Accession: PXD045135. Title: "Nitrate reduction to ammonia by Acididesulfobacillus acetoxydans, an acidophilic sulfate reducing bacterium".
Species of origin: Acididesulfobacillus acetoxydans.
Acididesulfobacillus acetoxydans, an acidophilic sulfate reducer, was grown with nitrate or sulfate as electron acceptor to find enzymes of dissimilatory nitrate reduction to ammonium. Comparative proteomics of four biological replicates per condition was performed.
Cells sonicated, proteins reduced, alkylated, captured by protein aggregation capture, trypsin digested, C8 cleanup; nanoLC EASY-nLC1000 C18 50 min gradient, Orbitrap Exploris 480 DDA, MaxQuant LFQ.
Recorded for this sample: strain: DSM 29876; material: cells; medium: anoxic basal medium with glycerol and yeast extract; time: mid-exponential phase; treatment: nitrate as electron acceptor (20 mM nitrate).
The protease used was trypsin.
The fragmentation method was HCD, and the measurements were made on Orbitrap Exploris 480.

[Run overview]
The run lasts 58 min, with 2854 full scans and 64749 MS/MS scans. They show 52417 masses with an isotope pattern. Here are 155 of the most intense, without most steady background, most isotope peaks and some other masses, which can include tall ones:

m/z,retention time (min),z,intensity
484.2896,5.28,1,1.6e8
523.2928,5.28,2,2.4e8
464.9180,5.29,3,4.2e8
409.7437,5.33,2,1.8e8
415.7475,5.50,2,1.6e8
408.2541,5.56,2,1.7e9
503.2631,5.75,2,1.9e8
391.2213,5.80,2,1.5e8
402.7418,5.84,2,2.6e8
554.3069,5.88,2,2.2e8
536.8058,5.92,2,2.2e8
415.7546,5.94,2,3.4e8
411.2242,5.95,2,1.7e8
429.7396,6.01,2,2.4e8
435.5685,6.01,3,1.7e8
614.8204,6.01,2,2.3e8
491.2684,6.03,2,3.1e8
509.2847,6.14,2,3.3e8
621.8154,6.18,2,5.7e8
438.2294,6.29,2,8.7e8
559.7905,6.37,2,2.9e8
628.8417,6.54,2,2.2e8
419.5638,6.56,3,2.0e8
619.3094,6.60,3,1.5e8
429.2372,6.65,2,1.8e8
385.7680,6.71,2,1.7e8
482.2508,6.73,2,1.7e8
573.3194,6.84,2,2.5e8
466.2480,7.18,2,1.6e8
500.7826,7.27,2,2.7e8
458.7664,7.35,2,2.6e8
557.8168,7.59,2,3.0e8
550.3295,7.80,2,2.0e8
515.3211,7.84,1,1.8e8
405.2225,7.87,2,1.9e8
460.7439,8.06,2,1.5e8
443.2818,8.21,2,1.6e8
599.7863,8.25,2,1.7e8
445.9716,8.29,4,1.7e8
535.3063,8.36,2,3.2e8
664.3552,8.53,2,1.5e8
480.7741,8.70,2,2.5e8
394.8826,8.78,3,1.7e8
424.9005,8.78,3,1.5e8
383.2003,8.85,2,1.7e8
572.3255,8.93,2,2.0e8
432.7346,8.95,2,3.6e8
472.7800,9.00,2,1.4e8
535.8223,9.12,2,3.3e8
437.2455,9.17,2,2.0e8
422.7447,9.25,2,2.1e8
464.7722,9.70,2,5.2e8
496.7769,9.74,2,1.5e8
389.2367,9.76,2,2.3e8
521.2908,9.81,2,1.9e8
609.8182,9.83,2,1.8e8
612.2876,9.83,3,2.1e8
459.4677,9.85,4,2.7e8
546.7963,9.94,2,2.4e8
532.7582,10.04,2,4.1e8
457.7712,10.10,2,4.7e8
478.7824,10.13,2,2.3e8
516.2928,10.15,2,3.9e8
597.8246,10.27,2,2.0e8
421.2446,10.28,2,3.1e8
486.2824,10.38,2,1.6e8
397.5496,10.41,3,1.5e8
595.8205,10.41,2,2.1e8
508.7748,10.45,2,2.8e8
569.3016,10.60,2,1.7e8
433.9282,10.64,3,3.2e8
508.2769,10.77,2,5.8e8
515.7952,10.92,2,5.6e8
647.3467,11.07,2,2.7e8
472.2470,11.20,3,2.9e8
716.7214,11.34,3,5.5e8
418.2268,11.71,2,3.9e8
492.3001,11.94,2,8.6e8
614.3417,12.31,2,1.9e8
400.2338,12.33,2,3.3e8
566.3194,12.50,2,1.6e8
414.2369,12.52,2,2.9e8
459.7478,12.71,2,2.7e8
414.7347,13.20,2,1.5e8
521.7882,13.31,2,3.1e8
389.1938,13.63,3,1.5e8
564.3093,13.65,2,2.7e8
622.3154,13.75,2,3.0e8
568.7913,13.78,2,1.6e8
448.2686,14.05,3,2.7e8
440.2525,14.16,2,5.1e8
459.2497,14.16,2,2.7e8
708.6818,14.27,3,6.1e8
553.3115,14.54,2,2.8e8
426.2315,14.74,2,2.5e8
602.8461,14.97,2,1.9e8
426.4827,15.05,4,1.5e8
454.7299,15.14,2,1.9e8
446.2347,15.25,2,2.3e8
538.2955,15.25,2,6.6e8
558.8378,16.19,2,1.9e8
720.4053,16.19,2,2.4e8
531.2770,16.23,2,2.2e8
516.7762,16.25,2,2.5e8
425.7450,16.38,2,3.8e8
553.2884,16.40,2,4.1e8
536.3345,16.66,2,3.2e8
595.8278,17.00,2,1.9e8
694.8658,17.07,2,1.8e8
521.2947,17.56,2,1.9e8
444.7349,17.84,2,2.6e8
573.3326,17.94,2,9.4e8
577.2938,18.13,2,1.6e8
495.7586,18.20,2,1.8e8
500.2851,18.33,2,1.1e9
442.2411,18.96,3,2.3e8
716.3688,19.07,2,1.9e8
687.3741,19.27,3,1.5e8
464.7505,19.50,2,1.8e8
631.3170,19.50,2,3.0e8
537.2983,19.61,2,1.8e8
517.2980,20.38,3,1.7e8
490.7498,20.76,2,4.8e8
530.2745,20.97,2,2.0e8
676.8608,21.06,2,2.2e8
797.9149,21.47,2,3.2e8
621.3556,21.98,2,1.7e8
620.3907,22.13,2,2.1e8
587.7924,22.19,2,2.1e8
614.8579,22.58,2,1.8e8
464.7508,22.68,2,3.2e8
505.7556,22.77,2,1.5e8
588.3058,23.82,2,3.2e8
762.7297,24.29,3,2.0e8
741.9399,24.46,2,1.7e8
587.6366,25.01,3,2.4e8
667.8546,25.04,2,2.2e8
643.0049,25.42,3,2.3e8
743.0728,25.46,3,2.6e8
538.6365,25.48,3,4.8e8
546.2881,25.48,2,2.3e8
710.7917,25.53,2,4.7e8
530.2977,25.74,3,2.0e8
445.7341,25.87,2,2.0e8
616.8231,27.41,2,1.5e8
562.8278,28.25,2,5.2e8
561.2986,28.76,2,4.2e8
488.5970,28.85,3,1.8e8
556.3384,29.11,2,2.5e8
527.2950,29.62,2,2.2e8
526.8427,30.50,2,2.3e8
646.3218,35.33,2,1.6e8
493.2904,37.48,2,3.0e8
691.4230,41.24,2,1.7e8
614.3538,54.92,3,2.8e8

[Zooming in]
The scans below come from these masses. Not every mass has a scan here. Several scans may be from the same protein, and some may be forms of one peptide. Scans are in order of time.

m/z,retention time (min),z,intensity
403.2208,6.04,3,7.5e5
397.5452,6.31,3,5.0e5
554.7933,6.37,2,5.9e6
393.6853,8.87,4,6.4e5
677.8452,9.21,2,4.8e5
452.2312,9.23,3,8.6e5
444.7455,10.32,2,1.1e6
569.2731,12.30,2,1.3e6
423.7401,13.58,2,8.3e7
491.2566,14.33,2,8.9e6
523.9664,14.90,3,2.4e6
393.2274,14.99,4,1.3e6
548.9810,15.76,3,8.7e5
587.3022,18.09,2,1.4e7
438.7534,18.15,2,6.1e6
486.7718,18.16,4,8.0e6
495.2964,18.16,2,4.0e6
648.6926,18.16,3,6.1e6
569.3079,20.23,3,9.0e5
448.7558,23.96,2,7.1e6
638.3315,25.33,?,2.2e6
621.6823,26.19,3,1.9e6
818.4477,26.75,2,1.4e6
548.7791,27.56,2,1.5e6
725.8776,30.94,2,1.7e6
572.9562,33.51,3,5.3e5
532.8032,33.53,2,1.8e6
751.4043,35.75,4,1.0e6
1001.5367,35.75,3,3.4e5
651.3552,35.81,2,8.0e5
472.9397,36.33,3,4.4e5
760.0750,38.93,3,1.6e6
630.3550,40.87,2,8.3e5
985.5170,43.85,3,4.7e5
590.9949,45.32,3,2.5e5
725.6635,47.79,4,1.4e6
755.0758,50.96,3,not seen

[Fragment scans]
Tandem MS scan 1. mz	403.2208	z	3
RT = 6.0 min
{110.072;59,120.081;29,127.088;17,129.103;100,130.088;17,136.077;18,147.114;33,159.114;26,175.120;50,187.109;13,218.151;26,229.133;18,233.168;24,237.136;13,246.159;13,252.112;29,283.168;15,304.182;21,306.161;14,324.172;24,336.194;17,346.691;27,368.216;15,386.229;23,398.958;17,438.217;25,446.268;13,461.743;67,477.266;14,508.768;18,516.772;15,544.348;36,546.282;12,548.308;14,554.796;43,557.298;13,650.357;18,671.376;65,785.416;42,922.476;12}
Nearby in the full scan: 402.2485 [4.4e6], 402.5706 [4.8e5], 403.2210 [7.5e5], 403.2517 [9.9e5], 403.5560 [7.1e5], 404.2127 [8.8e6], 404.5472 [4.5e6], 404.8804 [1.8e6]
Match: VSVHNPQEVAK - high
Source protein: Ketoisovalerate oxidoreductase subunit VorA (DEACI_2535, A0A8S0XY86)
Assignments: 147.11 y1, 218.15 y2, 159.11 y3²⁺, 446.27 y4, 671.38 y6, 336.19 y6²⁺, 785.42 y7, 922.48 y8, 461.74 y8²⁺, 554.80 y10²⁺, 187.11 b2, 129.10 y1-H2O, 130.09 y1-NH3, 557.30 y5-NH3, 546.28 y10-NH3²⁺, 237.14 VH internal, 252.11 HN internal, 110.07 H immonium

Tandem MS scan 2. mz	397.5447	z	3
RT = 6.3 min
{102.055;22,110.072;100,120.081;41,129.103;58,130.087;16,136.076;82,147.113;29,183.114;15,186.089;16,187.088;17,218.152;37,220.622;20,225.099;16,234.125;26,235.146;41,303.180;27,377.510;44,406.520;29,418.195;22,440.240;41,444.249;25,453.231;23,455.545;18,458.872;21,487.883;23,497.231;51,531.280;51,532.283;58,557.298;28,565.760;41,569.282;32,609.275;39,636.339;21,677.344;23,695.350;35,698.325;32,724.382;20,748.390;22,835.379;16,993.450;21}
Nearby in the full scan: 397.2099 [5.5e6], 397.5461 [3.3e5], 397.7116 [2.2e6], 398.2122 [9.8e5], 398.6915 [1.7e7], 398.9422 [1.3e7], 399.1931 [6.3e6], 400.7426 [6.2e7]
Match: VSVHN(-nh3)PQEVAK - very low; alternatively VSVHNPQ(-nh3)EVAK - very low
These differ only in where the modification sits.
Source protein: Ketoisovalerate oxidoreductase subunit VorA (DEACI_2535, A0A8S0XY86), if the peptide is right
Assignments (top candidate): 147.11 y1, 218.15 y2, 453.23 y8²⁺, 129.10 y1-H2O, 130.09 y1-NH3, 557.30 y5-NH3, 102.06 E immonium, 110.07 H immonium

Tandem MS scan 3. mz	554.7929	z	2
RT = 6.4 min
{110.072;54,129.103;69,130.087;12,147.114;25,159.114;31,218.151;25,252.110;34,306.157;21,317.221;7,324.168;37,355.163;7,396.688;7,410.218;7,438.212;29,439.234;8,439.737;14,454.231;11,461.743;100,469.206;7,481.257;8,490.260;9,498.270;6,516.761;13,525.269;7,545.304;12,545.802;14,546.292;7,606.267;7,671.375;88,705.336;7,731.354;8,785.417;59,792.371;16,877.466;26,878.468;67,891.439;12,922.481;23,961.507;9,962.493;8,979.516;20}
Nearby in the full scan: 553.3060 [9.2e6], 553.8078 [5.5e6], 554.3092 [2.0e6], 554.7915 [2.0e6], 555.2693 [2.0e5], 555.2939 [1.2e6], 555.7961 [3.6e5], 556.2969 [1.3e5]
Against scan 1, this peptide measures about 99.07 Da lighter. Shared peaks include that scan's y1, y2, y6, y7, y8 and y8²⁺.
Match: SVHNPQEVAK - high
Source protein: Ketoisovalerate oxidoreductase subunit VorA (DEACI_2535, A0A8S0XY86)
Assignments: 147.11 y1, 218.15 y2, 317.22 y3, 671.38 y6, 785.42 y7, 922.48 y8, 461.74 y8²⁺, 324.17 b3, 438.21 b4, 792.37 b7, 396.69 b7²⁺, 891.44 b8, 129.10 y1-H2O, 130.09 y1-NH3, 306.16 b3-H2O, 159.11 a2, 410.22 a4, 252.11 HN internal, 355.16 PQE internal, 454.23 PQEV internal, 469.21 NPQE internal, 525.27 PQEVA internal, 110.07 H immonium

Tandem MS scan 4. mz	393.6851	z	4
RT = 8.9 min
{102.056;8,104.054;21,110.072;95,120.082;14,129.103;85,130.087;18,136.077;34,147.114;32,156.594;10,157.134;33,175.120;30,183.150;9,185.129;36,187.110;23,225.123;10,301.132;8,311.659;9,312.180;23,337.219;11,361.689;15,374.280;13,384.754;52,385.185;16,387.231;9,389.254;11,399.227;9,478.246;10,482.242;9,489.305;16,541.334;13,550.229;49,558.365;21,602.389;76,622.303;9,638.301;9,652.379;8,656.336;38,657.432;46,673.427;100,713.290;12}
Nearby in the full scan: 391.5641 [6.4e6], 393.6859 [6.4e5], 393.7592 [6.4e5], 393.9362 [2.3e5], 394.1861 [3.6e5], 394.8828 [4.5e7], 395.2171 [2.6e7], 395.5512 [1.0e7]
Match: RDYDYHTTAHHR - high
Source protein: 2-iminoacetate synthase (DEACI_0836, A0A8S0WLT5)
Assignments: 175.12 y1, 312.18 y2, 156.59 y2²⁺, 225.12 y3²⁺, 361.69 y6²⁺, 550.23 b4, 713.29 b5, 110.07 H immonium, 136.08 Y immonium

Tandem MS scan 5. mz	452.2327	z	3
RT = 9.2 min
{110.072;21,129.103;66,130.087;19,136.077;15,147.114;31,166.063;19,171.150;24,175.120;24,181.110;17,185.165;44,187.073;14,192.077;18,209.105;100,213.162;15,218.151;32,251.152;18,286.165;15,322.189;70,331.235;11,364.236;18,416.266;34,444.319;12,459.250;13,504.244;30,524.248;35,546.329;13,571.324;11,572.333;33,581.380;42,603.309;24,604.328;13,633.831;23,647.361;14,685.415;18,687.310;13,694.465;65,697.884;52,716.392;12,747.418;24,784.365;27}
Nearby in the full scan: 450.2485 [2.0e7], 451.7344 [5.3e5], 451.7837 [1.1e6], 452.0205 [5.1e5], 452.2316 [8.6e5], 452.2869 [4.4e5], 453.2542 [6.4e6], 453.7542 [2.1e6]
Match: AQKKDPYSDFR - high
Source protein: Cro/C1-type HTH domain protein (DEACI_0087, A0A8S0Y1G7)
Assignments: 175.12 y1, 322.19 y2, 524.25 y4, 687.31 y5, 784.37 y6, 571.32 b5, 286.17 b5²⁺, 136.08 Y immonium
Apparently also in the isolation window: AHIHLLAK/2 at m/z 451.79, with 147.11 y1, 209.11 b2, 218.15 y2, 331.24 y3, 444.32 y4, 459.25 b4, 572.33 b5, 581.38 y5, 685.42 b6, 694.47 y6

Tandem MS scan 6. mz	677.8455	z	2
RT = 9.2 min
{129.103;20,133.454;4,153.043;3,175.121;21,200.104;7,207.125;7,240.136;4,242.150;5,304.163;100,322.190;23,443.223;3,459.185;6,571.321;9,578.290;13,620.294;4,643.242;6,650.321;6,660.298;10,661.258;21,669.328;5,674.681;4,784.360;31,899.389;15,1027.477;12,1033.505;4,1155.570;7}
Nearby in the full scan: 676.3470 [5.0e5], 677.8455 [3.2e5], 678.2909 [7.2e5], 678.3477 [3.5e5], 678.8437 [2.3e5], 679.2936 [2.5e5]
The same neutral mass as scan 5, at another charge and at about the same time. Recurring here: that scan's b5, y1, y2 and y6.
Match: AQKKDPYSDFR - high
Source protein: Cro/C1-type HTH domain protein (DEACI_0087, A0A8S0Y1G7)
Assignments: 175.12 y1, 322.19 y2, 784.36 y6, 899.39 y7, 1027.48 y8, 1155.57 y9, 578.29 y9²⁺, 200.10 b2, 571.32 b5, 1033.51 b9, 669.33 precursor-NH3²⁺

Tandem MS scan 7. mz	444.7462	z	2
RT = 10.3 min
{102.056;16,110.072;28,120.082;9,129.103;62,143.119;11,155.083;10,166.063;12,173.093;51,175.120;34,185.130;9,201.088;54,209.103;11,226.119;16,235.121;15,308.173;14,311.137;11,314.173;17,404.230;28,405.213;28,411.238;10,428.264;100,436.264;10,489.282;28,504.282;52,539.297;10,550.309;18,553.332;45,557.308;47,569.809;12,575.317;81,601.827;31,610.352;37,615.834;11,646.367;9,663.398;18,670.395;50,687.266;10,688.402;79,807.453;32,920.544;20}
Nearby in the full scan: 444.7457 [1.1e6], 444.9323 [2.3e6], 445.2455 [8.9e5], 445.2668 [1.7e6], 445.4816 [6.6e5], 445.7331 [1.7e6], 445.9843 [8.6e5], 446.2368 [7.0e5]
Match: AELAVTER - high
Source protein: Superfamilies 1 and 2 helicase C-terminal domain protein (DEACI_1657, A0A8S0WN38)
Assignments: 175.12 y1, 405.21 y3, 504.28 y4, 575.32 y5, 688.40 y6, 201.09 b2, 314.17 b3, 557.31 y5-H2O, 670.40 y6-H2O, 173.09 a2, 185.13 LA internal, 102.06 E immonium
Apparently also in the isolation window: INKGLHIEPGVR/3 at m/z 444.93, with 428.26 y4, 663.40 b6, 807.45 y7, 920.54 y8

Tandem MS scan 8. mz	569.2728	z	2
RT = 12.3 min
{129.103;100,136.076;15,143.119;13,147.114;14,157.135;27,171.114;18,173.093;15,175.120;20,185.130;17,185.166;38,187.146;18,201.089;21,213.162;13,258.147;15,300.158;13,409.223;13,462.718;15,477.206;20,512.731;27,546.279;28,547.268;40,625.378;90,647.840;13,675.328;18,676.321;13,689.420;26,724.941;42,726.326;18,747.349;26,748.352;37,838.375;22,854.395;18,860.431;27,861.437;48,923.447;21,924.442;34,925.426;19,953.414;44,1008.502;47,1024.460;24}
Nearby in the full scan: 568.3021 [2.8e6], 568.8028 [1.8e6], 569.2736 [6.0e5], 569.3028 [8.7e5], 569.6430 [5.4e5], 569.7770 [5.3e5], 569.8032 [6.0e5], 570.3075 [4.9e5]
Match: LADYEHYAR - high
Source protein: Cro/C1-type HTH domain protein (DEACI_0087, A0A8S0Y1G7)
Assignments: 175.12 y1, 409.22 y3, 546.28 y4, 675.33 y5, 838.38 y6, 953.41 y7, 477.21 y7²⁺, 1024.46 y8, 512.73 y8²⁺, 185.13 b2, 300.16 b3, 157.14 a2, 136.08 Y immonium

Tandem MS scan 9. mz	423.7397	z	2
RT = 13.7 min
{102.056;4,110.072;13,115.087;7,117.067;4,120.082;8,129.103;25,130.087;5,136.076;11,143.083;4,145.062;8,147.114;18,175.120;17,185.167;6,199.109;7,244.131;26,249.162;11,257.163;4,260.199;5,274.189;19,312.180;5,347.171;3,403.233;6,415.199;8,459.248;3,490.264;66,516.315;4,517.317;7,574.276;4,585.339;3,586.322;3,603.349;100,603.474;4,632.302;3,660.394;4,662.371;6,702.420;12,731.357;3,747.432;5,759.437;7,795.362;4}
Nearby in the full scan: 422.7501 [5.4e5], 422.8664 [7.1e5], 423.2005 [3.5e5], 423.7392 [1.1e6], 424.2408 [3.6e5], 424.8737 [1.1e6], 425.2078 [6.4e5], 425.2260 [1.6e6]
Match: SGVLSEVR - high
Source protein: Small ribosomal subunit protein bS21 (rpsU, A0A8S0W5U5)
Assignments: 175.12 y1, 274.19 y2, 403.23 y3, 490.26 y4, 603.35 y5, 702.42 y6, 759.44 y7, 145.06 b2, 244.13 b3, 257.16 y2-NH3, 585.34 y5-H2O, 586.32 y5-NH3, 117.07 a2, 102.06 E immonium

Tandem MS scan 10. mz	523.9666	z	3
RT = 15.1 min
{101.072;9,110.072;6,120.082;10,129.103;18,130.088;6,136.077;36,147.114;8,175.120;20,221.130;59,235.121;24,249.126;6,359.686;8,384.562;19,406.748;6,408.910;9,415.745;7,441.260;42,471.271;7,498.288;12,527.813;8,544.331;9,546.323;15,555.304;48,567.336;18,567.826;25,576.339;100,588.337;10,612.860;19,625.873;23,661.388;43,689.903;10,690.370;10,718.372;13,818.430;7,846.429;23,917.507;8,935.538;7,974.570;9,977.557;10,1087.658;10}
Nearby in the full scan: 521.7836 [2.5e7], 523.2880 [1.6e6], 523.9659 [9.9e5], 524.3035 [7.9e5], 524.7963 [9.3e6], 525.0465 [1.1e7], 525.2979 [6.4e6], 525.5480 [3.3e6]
Match: TFPHLVTDRDLKK - fairly high
Source protein: 2-iminoacetate synthase (DEACI_0836, A0A8S0WLT5)
Assignments: 147.11 y1, 974.57 y8, 1087.66 y9, 544.33 y9²⁺, 612.86 y10²⁺, 408.91 y10³⁺, 661.39 y11²⁺, 249.13 b2, 129.10 y1-H2O, 130.09 y1-NH3, 221.13 a2, 110.07 H immonium, 120.08 F immonium
Apparently also in the isolation window: RVGGANYQVPIEVRPERR/4 at m/z 524.80, with 175.12 y1, 441.26 b5, 555.30 b6, 718.37 b7, 846.43 b8

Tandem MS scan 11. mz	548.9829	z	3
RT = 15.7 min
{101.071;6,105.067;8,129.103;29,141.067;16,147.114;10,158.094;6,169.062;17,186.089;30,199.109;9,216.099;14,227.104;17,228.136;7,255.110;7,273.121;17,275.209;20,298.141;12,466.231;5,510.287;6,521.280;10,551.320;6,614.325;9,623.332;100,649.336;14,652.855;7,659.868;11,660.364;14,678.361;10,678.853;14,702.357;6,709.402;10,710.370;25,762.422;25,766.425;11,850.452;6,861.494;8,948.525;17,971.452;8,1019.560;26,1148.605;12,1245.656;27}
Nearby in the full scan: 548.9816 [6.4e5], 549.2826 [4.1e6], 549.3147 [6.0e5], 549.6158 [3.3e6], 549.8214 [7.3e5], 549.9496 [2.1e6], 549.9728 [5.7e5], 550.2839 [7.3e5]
Match: no reliable match
Part of the spectrum fits: ANSQPEASVLQMDKK/3 at m/z 549.28, with 147.11 y1, 186.09 b2, 273.12 b3, 275.21 y2, 649.34 y5, 762.42 y6, 1019.56 y9, 1148.61 y10, 1245.66 y11

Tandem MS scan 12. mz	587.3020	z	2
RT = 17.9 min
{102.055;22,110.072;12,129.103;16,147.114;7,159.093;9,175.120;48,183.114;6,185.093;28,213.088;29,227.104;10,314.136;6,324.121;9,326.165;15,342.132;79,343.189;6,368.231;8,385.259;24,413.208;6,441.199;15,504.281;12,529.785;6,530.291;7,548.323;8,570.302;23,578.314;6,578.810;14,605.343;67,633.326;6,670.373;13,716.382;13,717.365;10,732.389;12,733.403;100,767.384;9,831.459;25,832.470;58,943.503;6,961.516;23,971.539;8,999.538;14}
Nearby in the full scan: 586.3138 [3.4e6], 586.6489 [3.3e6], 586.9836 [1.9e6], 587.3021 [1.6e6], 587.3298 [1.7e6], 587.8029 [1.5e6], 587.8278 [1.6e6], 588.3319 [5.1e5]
Match: DPEVQGYPIR - high
Source protein: Ketoisovalerate oxidoreductase subunit VorA (DEACI_2535, A0A8S0XY86)
Assignments: 175.12 y1, 385.26 y3, 548.32 y4, 605.34 y5, 733.40 y6, 832.47 y7, 961.52 y8, 529.79 y9²⁺, 213.09 b2, 342.13 b3, 441.20 b4, 368.23 y3-NH3, 716.38 y6-NH3, 943.50 y8-H2O, 324.12 b3-H2O, 185.09 a2, 314.14 a3, 413.21 a4, 227.10 PE internal, 102.06 E immonium, 530.29 y9²⁺+i
Apparently also in the isolation window: WRVVEVTER/2 at m/z 587.32, with 343.19 b2, 504.28 y4, 633.33 y5, 670.37 b5, 732.39 y6, 831.46 y7

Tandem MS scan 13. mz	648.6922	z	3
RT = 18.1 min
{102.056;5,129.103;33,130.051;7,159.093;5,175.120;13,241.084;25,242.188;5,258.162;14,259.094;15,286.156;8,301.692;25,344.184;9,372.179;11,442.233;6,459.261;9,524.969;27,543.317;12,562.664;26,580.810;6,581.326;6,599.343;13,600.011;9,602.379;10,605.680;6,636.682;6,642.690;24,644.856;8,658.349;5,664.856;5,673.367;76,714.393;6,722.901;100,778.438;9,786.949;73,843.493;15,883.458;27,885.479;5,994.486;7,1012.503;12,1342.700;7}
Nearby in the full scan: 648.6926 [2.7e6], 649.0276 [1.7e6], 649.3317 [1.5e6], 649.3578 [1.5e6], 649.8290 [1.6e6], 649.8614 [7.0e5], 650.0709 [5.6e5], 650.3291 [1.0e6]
Match: (ac)-SEIKVGKNESLDSALRR - high
Source protein: Small ribosomal subunit protein bS21 (rpsU, A0A8S0W5U5)
Assignments: 175.12 y1, 602.38 y5, 301.69 y5²⁺, 459.26 y8²⁺, 580.81 y10²⁺, 644.86 y11²⁺, 673.37 y12²⁺, 722.90 y13²⁺, 786.95 y14²⁺, 524.97 y14³⁺, 843.49 y15²⁺, 562.66 y15³⁺, 605.68 y16³⁺, 130.05 b1, 259.09 b2, 372.18 b3, 599.34 b5, 1342.70 b12, 885.48 b16²⁺, 664.86 y12-NH3²⁺, 714.39 y13-NH3²⁺, 778.44 y14-NH3²⁺, 241.08 b2-H2O, 102.06 a1, 344.18 a3, 642.69 precursor-H2O³⁺, 242.19 IK internal
Apparently also in the isolation window: WVEPQDPEVAK/2 at m/z 649.33, with 286.16 b2, 543.32 y5, 658.35 y6, 883.46 y8, 1012.50 y9

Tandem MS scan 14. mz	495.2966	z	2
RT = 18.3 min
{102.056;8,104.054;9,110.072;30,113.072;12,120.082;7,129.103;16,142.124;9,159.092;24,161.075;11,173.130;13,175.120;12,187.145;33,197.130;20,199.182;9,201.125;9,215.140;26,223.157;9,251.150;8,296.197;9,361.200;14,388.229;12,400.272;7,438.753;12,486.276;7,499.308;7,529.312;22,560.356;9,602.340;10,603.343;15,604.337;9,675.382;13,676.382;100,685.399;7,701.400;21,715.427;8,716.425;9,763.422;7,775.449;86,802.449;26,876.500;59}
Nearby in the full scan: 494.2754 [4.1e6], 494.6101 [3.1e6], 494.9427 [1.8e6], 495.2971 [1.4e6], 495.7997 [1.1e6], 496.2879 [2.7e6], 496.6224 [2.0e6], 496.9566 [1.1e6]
Match: ITVFERPK - high
Source protein: Ketoisovalerate oxidoreductase subunit VorA (DEACI_2535, A0A8S0XY86)
Assignments: 400.27 y3, 529.31 y4, 676.38 y5, 775.45 y6, 388.23 y6²⁺, 876.50 y7, 438.75 y7²⁺, 215.14 b2, 129.10 y1-H2O, 197.13 b2-H2O, 296.20 b3-H2O, 187.15 a2, 173.13 TV-CO internal, 201.13 TV internal, 102.06 E immonium, 120.08 F immonium

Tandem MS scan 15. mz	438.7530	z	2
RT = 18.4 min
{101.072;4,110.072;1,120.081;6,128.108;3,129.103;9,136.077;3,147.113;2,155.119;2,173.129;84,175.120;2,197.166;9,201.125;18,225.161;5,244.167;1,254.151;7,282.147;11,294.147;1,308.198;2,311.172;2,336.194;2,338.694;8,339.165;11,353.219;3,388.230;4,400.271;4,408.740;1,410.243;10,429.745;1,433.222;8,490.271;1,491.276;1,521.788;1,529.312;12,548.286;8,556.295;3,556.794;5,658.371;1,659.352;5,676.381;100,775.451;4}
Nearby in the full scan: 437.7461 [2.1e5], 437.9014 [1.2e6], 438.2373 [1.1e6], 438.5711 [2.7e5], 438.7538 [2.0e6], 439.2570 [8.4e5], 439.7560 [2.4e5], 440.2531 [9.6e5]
Compared with scan 14, this peptide measures about 113.09 Da lighter. The two peak together, so the shorter may have broken off the longer in the ion source. Recurring here: that scan's y3, y4, y5, y6 and y6²⁺.
Match: TVFERPK - high
Source protein: Ketoisovalerate oxidoreductase subunit VorA (DEACI_2535, A0A8S0XY86)
Assignments: 147.11 y1, 244.17 y2, 400.27 y3, 529.31 y4, 676.38 y5, 338.69 y5²⁺, 775.45 y6, 388.23 y6²⁺, 201.13 b2, 129.10 y1-H2O, 658.37 y5-H2O, 659.35 y5-NH3, 173.13 a2, 429.75 precursor-H2O²⁺, 433.22 FER internal, 120.08 F immonium

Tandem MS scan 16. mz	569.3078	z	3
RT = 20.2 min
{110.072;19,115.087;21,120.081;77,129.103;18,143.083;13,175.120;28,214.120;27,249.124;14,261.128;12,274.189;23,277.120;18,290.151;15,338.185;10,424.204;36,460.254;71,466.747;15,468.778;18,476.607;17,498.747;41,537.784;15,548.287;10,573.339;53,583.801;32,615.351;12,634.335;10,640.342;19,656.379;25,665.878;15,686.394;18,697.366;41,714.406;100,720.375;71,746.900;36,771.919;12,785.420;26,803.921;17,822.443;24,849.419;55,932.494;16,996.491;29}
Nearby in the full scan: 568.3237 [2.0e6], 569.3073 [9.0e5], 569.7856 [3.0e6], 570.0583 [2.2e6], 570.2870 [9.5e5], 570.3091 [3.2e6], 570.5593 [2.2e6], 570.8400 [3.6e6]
Match: VNVNIAATSVENYRR - high
Source protein: 2-iminoacetate synthase (DEACI_0836, A0A8S0WLT5)
Assignments: 175.12 y1, 548.29 y9²⁺, 583.80 y10²⁺, 640.34 y11²⁺, 697.37 y12²⁺, 746.90 y13²⁺, 803.92 y14²⁺, 214.12 b2
Apparently also in the isolation window: AAFEM(ox)IGEVR/2 at m/z 569.79, with 143.08 b2, 274.19 y2, 290.15 b3, 460.25 y4, 573.34 y5, 720.38 y6, 849.42 y7, 996.49 y8

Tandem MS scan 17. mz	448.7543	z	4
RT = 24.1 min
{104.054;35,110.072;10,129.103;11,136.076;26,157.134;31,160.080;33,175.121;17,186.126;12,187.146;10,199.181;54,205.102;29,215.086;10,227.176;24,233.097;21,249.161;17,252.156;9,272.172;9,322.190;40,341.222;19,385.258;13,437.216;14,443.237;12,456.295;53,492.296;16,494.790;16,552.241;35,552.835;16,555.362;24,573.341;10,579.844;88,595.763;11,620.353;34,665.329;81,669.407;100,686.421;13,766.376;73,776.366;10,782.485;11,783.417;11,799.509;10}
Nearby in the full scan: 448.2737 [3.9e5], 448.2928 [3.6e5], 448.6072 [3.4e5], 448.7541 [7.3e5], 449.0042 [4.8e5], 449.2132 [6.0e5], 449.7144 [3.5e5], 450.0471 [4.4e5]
Match: RQSASSAPAHLLAVIDR - fairly high
Source protein: 2-iminoacetate synthase (DEACI_0836, A0A8S0WLT5)
Assignments: 175.12 y1, 573.34 y5, 686.42 y6, 799.51 y7, 552.84 y10²⁺, 443.24 b4, 782.49 y7-NH3, 579.84 y11-NH3²⁺, 110.07 H immonium
Apparently also in the isolation window: LLNVALPR/2 at m/z 448.29, with 227.18 b2, 272.17 y2, 341.22 b3, 385.26 y3, 456.30 y4, 555.36 y5, 669.41 y6

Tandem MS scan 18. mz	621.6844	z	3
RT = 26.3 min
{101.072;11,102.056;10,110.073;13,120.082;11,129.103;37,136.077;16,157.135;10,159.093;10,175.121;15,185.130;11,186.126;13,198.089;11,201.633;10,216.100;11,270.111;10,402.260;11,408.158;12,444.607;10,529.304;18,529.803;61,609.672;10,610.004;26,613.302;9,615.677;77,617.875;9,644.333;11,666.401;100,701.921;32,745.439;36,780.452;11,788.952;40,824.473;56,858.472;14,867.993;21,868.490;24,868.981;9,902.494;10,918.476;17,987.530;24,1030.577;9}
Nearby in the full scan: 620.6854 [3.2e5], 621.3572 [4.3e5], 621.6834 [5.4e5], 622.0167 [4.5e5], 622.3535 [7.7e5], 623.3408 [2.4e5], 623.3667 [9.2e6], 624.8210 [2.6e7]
Match: QSASSAPAHLLAVIDRAR - high
Source protein: 2-iminoacetate synthase (DEACI_0836, A0A8S0WLT5)
Assignments: 175.12 y1, 402.26 y3, 201.63 y3²⁺, 617.88 y11²⁺, 666.40 y12²⁺, 701.92 y13²⁺, 745.44 y14²⁺, 788.95 y15²⁺, 824.47 y16²⁺, 867.99 y17²⁺, 216.10 b2, 780.45 y15-NH3²⁺, 198.09 b2-H2O, 270.11 b3-NH3, 101.07 a1, 615.68 precursor-H2O³⁺, 157.14 LA-CO internal, 185.13 LA internal, 110.07 H immonium, 868.49 y17²⁺+i

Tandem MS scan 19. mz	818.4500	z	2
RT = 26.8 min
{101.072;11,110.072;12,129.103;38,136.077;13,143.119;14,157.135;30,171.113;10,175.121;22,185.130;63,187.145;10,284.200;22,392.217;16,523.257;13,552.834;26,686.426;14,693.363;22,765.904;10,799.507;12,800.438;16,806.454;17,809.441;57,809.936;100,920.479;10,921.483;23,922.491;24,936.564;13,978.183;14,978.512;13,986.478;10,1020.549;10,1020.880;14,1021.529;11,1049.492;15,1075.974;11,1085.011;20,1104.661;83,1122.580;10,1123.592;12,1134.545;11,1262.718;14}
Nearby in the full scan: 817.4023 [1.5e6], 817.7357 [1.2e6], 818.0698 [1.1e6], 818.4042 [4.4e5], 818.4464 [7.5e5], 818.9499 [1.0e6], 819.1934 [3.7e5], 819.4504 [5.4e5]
Compared with scan 17, the neutral mass is about 156.10 Da lighter. Recurring here: that scan's y1, y6, y7 and y10²⁺.
Match: QSASSAPAHLLAVIDR - fairly high
Source protein: 2-iminoacetate synthase (DEACI_0836, A0A8S0WLT5)
Assignments: 175.12 y1, 686.43 y6, 799.51 y7, 936.56 y8, 1104.66 y10, 552.83 y10²⁺, 1262.72 y12, 101.07 a1, 809.44 precursor-H2O²⁺, 809.94 precursor-NH3²⁺, 143.12 AV-CO internal, 157.14 LA-CO internal, 171.11 AV internal, 185.13 LA internal, 284.20 LAV internal, 110.07 H immonium

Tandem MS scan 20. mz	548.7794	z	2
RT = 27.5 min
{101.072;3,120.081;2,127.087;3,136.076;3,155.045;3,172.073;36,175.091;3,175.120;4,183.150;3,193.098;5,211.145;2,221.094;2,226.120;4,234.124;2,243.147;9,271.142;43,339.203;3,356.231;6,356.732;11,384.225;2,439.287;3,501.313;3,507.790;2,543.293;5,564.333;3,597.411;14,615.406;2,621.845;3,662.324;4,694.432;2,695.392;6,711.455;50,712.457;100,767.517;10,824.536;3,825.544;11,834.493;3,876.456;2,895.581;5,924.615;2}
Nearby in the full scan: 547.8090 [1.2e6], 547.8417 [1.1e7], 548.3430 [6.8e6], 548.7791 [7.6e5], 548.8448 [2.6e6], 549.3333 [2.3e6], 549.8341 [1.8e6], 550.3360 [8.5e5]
Match: GYTLDPFQR - fairly high
Source protein: Superfamilies 1 and 2 helicase C-terminal domain protein (DEACI_1657, A0A8S0WN38)
Assignments: 175.12 y1, 662.32 y5, 876.46 y7, 221.09 b2, 193.10 a2, 101.07 Q immonium, 120.08 F immonium, 136.08 Y immonium
Apparently also in the isolation window: GNVIPIVNLR/2 at m/z 547.84, with 172.07 b2, 271.14 b3, 384.23 b4, 501.31 y4, 711.46 y6, 824.54 y7

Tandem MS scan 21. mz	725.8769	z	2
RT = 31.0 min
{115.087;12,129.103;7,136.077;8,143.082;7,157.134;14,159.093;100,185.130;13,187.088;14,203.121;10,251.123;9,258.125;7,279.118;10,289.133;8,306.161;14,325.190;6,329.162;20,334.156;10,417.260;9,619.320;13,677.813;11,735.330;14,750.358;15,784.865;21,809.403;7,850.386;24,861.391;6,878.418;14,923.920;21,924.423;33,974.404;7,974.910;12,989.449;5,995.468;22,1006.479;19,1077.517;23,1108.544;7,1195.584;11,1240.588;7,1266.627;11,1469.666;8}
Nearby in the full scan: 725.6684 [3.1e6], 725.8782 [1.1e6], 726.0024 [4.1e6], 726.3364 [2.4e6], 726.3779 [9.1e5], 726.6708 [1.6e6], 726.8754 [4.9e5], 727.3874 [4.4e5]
Match: AIASLADENMFIR - high
Source protein: Superfamilies 1 and 2 helicase C-terminal domain protein (DEACI_1657, A0A8S0WN38)
Assignments: 809.40 y6, 924.42 y7, 995.47 y8, 1108.54 y9, 1195.58 y10, 1266.63 y11, 185.13 b2, 325.19 b4-H2O, 157.13 a2
Apparently also in the isolation window: AAWFMVDNYAQQMSDRNK/3 at m/z 725.67, with 143.08 b2, 329.16 b3, 417.26 y3, 619.32 y5, 750.36 y6, 878.42 y7, 1006.48 y8, 1077.52 y9, 1240.59 y10

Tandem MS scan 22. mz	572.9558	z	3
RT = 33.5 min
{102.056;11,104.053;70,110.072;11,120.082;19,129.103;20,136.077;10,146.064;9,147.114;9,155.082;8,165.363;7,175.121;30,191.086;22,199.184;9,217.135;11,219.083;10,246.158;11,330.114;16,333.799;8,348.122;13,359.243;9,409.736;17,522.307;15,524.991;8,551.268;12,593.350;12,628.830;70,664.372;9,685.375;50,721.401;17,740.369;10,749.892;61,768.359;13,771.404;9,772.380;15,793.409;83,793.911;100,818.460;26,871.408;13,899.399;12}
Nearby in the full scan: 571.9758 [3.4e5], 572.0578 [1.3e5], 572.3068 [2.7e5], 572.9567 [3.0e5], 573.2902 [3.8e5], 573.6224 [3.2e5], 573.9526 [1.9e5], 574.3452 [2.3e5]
Match: none found

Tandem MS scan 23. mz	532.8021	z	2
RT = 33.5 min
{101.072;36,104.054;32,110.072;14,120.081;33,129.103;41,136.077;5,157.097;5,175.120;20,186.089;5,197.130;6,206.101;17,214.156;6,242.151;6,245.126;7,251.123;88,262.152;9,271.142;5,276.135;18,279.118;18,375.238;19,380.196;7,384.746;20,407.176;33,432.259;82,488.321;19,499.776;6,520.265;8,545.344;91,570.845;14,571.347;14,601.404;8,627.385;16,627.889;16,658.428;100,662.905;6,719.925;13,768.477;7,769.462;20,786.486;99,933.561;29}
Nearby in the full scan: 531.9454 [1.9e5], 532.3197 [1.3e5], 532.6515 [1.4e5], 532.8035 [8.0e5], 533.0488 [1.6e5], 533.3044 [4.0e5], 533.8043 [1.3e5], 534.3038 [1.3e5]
Match: MFQLLGLSR - high
Source protein: Aspartate--tRNA(Asp/Asn) ligase (aspS, A0A8S0WGA1)
Assignments: 175.12 y1, 262.15 y2, 375.24 y3, 432.26 y4, 545.34 y5, 658.43 y6, 786.49 y7, 933.56 y8, 279.12 b2, 407.18 b3, 520.27 b4, 245.13 y2-NH3, 768.48 y7-H2O, 769.46 y7-NH3, 384.75 y7-H2O²⁺, 251.12 a2, 214.16 QL-CO internal, 242.15 QL internal, 276.14 FQ internal, 101.07 Q immonium, 104.05 M immonium, 120.08 F immonium

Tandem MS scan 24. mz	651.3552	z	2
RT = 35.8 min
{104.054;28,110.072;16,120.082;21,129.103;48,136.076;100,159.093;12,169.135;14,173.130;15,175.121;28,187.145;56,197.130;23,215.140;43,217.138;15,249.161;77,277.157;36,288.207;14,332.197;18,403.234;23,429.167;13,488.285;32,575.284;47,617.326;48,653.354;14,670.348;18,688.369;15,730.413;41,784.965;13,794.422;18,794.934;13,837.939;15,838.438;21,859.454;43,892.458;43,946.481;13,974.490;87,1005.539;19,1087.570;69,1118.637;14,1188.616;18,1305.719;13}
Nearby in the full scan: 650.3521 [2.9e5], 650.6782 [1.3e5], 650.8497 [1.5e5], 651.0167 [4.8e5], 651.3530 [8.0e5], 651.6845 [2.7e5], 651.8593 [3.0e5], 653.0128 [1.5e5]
Match: LTLDEIEAEIR - high
Source protein: 2-iminoacetate synthase (DEACI_0836, A0A8S0WLT5)
Assignments: 175.12 y1, 288.21 y2, 488.29 y4, 617.33 y5, 730.41 y6, 859.45 y7, 974.49 y8, 1087.57 y9, 1188.62 y10, 215.14 b2, 197.13 b2-H2O, 187.15 a2
Apparently also in the isolation window: YLSPEDKLIGFLGDAGAGK/3 at m/z 651.01, with 277.16 b2, 332.20 y4, 403.23 y5, 575.28 y7, 688.37 y8, 892.46 y10, 1005.54 y11

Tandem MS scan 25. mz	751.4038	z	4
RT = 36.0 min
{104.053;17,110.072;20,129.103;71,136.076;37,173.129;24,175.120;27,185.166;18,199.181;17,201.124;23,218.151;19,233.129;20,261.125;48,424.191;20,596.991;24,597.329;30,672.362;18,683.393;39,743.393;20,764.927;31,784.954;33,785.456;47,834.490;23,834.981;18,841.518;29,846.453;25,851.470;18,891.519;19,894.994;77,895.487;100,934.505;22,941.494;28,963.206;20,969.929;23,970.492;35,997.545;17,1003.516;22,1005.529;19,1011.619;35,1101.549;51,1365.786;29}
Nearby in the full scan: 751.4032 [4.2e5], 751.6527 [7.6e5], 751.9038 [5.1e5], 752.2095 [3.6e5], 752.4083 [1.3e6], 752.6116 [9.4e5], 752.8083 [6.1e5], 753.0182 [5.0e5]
Match: ALEWLKDNMIPYYPLGVQKAPEEVKA - fairly high
Source protein: Ketoisovalerate oxidoreductase subunit VorA (DEACI_2535, A0A8S0XY86)
Assignments: 218.15 y2, 672.36 y6, 743.39 y7, 1365.79 y13, 683.39 y13²⁺, 764.93 y14²⁺, 846.45 y15²⁺, 894.99 y16²⁺, 596.99 y16³⁺, 970.49 b8, 1101.55 b9, 201.12 y2-NH3, 424.19 PYY internal, 104.05 M immonium, 136.08 Y immonium, 597.33 y16³⁺+i

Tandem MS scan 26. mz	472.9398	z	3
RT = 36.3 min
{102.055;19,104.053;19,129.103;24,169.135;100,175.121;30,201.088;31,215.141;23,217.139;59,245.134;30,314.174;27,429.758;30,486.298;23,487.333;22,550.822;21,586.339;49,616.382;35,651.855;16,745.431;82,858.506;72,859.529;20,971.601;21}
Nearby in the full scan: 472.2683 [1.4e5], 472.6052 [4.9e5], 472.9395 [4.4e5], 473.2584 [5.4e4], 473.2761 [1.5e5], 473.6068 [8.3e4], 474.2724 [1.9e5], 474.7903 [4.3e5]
Match: LMAELLEELAKR via the M+1 peak - high
Source protein: HEPN (DEACI_0238, A0A8S0WDW1)
Assignments: 175.12 y1, 487.33 y4, 616.38 y5, 745.43 y6, 858.51 y7, 429.76 y7²⁺, 971.60 y8, 486.30 y8²⁺, 550.82 y9²⁺, 586.34 y10²⁺, 651.86 y11²⁺, 245.13 b2, 217.14 a2, 201.09 AE internal, 314.17 AEL internal, 102.06 E immonium, 104.05 M immonium

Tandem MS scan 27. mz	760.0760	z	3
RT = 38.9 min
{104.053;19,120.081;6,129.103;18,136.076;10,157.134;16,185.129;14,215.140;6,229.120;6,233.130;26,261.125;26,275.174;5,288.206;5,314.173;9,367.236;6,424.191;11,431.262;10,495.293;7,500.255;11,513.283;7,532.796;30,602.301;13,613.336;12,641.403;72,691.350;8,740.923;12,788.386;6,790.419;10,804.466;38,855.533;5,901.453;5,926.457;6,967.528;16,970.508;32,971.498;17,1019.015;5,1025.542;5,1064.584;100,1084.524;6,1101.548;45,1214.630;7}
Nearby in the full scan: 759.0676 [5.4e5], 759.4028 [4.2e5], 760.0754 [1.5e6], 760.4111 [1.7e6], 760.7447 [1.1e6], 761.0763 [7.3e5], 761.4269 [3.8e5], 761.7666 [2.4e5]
Relative to scan 25, the neutral mass is about 724.38 Da lighter. Shared peaks include scan 25's b8 and b9. Shifted by that mass, divided by the ion's charge: scan 25's y13 to 641.40 (y6 here), y16²⁺ to 532.80 (y9²⁺ here).
Match: ALEWLKDNMIPYYPLGVQK - high
Source protein: Ketoisovalerate oxidoreductase subunit VorA (DEACI_2535, A0A8S0XY86)
Assignments: 275.17 y2, 431.26 y4, 641.40 y6, 804.47 y7, 967.53 y8, 1064.58 y9, 532.80 y9²⁺, 185.13 b2, 314.17 b3, 500.26 b4, 613.34 b5, 970.51 b8, 1101.55 b9, 1214.63 b10, 129.10 y1-H2O, 1084.52 b9-NH3, 157.13 a2, 233.13 PY-CO internal, 261.13 PY internal, 367.24 PLGV internal, 424.19 PYY internal, 495.29 PLGVQ internal, 691.35 PYYPLG internal, 104.05 M immonium, 136.08 Y immonium

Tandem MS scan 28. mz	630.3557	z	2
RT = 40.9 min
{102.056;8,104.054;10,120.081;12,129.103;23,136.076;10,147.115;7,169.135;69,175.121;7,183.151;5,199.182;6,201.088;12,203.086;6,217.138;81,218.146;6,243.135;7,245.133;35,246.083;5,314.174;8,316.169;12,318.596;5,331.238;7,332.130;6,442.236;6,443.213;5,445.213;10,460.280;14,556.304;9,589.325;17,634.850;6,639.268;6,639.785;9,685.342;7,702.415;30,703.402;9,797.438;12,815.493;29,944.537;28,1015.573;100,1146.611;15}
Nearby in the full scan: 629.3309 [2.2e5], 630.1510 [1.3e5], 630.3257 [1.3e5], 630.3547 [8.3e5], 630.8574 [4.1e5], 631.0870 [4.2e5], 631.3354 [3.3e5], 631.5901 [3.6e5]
Match: LMAELLEELAK - high
Source protein: HEPN (DEACI_0238, A0A8S0WDW1)
Assignments: 147.12 y1, 218.15 y2, 331.24 y3, 460.28 y4, 589.33 y5, 702.42 y6, 815.49 y7, 944.54 y8, 1015.57 y9, 1146.61 y10, 245.13 b2, 316.17 b3, 445.21 b4, 129.10 y1-H2O, 217.14 a2, 201.09 AE internal, 203.09 MA internal, 243.14 EL internal, 314.17 AEL internal, 332.13 MAE internal, 443.21 EELA internal, 102.06 E immonium, 104.05 M immonium

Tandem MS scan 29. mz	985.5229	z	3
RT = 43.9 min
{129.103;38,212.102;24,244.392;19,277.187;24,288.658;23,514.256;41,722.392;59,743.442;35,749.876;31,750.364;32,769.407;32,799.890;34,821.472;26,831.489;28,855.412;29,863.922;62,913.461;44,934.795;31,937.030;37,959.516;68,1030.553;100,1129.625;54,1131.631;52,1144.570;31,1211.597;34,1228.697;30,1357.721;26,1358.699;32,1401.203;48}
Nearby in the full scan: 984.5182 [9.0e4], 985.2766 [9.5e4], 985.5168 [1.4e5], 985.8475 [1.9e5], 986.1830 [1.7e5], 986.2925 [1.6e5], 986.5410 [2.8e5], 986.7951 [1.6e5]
Match: LRPEGSENGSLATGEVEVVAESLDILNR - fairly high
Source protein: Aspartate--tRNA(Asp/Asn) ligase (aspS, A0A8S0WGA1)
Assignments: 743.44 y6, 959.52 y8, 1030.55 y9, 1129.63 y10, 1228.70 y11, 1357.72 y12, 1211.60 b12, 863.92 b17²⁺, 913.46 b18²⁺, 855.41 b17-NH3²⁺

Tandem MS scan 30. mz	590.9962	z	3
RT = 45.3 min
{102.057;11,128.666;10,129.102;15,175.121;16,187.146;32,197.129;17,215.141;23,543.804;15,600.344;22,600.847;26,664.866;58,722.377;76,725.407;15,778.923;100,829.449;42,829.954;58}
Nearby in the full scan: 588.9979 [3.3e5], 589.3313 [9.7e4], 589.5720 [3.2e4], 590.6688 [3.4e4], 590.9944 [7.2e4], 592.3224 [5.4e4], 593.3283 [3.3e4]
Match: LTLDEIEAEIRALER - high
Source protein: 2-iminoacetate synthase (DEACI_0836, A0A8S0WLT5)
Assignments: 175.12 y1, 543.80 y9²⁺, 600.34 y10²⁺, 664.87 y11²⁺, 722.38 y12²⁺, 778.92 y13²⁺, 829.45 y14²⁺, 215.14 b2, 197.13 b2-H2O, 725.41 b13-H2O²⁺, 187.15 a2, 102.06 E immonium, 600.85 y10²⁺+i, 829.95 y14²⁺+i

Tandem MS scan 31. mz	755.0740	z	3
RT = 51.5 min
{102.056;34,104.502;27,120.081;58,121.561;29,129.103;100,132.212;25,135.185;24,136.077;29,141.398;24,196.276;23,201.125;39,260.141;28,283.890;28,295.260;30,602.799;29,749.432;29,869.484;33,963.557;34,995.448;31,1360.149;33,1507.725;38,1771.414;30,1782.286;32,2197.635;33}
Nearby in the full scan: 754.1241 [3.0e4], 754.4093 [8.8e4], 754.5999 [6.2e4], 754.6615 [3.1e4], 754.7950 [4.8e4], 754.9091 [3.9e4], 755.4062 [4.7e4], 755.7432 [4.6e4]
Match: no peptide assigned

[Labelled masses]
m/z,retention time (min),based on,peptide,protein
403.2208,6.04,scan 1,VSVHNPQEVAK,Ketoisovalerate oxidoreductase subunit VorA (A0A8S0XY86)
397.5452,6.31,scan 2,VSVHN(-nh3)PQEVAK (only a guess),"Ketoisovalerate oxidoreductase subunit VorA (A0A8S0XY86), if the peptide is right"
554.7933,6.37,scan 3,SVHNPQEVAK,Ketoisovalerate oxidoreductase subunit VorA (A0A8S0XY86)
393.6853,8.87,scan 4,RDYDYHTTAHHR,2-iminoacetate synthase (A0A8S0WLT5)
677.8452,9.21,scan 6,AQKKDPYSDFR,Cro/C1-type HTH domain protein (A0A8S0Y1G7)
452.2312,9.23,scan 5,AQKKDPYSDFR,Cro/C1-type HTH domain protein (A0A8S0Y1G7)
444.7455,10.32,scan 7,AELAVTER,Superfamilies 1 and 2 helicase C-terminal domain protein (A0A8S0WN38)
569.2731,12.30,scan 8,LADYEHYAR,Cro/C1-type HTH domain protein (A0A8S0Y1G7)
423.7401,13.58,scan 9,SGVLSEVR,rpsU
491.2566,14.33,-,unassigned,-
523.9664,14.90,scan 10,TFPHLVTDRDLKK,2-iminoacetate synthase (A0A8S0WLT5)
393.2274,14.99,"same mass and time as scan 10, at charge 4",TFPHLVTDRDLKK,2-iminoacetate synthase (A0A8S0WLT5)
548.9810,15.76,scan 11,unassigned,-
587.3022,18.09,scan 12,DPEVQGYPIR,Ketoisovalerate oxidoreductase subunit VorA (A0A8S0XY86)
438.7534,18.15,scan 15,TVFERPK,Ketoisovalerate oxidoreductase subunit VorA (A0A8S0XY86)
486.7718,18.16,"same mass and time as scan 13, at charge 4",(ac)-SEIKVGKNESLDSALRR,rpsU
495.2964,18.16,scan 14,ITVFERPK,Ketoisovalerate oxidoreductase subunit VorA (A0A8S0XY86)
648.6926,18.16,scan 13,(ac)-SEIKVGKNESLDSALRR,rpsU
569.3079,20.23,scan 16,VNVNIAATSVENYRR,2-iminoacetate synthase (A0A8S0WLT5)
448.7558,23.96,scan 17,RQSASSAPAHLLAVIDR,2-iminoacetate synthase (A0A8S0WLT5)
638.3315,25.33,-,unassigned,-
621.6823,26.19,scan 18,QSASSAPAHLLAVIDRAR,2-iminoacetate synthase (A0A8S0WLT5)
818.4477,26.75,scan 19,QSASSAPAHLLAVIDR,2-iminoacetate synthase (A0A8S0WLT5)
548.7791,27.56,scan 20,GYTLDPFQR,Superfamilies 1 and 2 helicase C-terminal domain protein (A0A8S0WN38)
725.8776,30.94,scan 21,AIASLADENMFIR,Superfamilies 1 and 2 helicase C-terminal domain protein (A0A8S0WN38)
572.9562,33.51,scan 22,unassigned,-
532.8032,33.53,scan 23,MFQLLGLSR,aspS
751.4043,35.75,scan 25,ALEWLKDNMIPYYPLGVQKAPEEVKA,Ketoisovalerate oxidoreductase subunit VorA (A0A8S0XY86)
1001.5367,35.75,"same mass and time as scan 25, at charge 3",ALEWLKDNMIPYYPLGVQKAPEEVKA,Ketoisovalerate oxidoreductase subunit VorA (A0A8S0XY86)
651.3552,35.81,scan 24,LTLDEIEAEIR,2-iminoacetate synthase (A0A8S0WLT5)
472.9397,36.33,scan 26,LMAELLEELAKR via the M+1 peak,HEPN (A0A8S0WDW1)
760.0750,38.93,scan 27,ALEWLKDNMIPYYPLGVQK,Ketoisovalerate oxidoreductase subunit VorA (A0A8S0XY86)
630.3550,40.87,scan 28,LMAELLEELAK,HEPN (A0A8S0WDW1)
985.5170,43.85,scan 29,LRPEGSENGSLATGEVEVVAESLDILNR,aspS
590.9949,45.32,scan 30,LTLDEIEAEIRALER,2-iminoacetate synthase (A0A8S0WLT5)
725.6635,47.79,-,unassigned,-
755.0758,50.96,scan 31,unassigned,-

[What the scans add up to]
- Scans 1, 3, 12, 14, 15, 25 and 27: 7 peptides of Ketoisovalerate oxidoreductase subunit VorA (DEACI_2535, A0A8S0XY86). These scans cover residues 2-9, 150-159, 176-186 and 224-249 of its 249 residues. Scan 2 may belong here too.
- Scans 4, 10, 16, 17, 18, 19, 24 and 30: 8 peptides of 2-iminoacetate synthase (DEACI_0836, A0A8S0WLT5). These scans cover residues 65-83, 156-170, 212-226, 257-268 and 328-340 of its 513 residues.
- Scans 5, 6 and 8: 2 peptides of Cro/C1-type HTH domain protein (DEACI_0087, A0A8S0Y1G7). These scans cover residues 78-88 and 117-125 of its 225 residues.
- Scans 7, 20 and 21: 3 peptides of Superfamilies 1 and 2 helicase C-terminal domain protein (DEACI_1657, A0A8S0WN38). These scans cover residues 8-16, 458-465 and 562-574 of its 750 residues.
- Scans 9 and 13: 2 peptides of Small ribosomal subunit protein bS21 (rpsU, A0A8S0W5U5). These scans cover residues 2-18 and 26-33 of its 58 residues.
- Scans 23 and 29: 2 peptides of Aspartate--tRNA(Asp/Asn) ligase (aspS, A0A8S0WGA1). These scans cover residues 82-109 and 502-510 of its 594 residues.
- Scans 26 and 28: 2 peptides of HEPN (DEACI_0238, A0A8S0WDW1). These scans cover residues 117-128 of its 133 residues.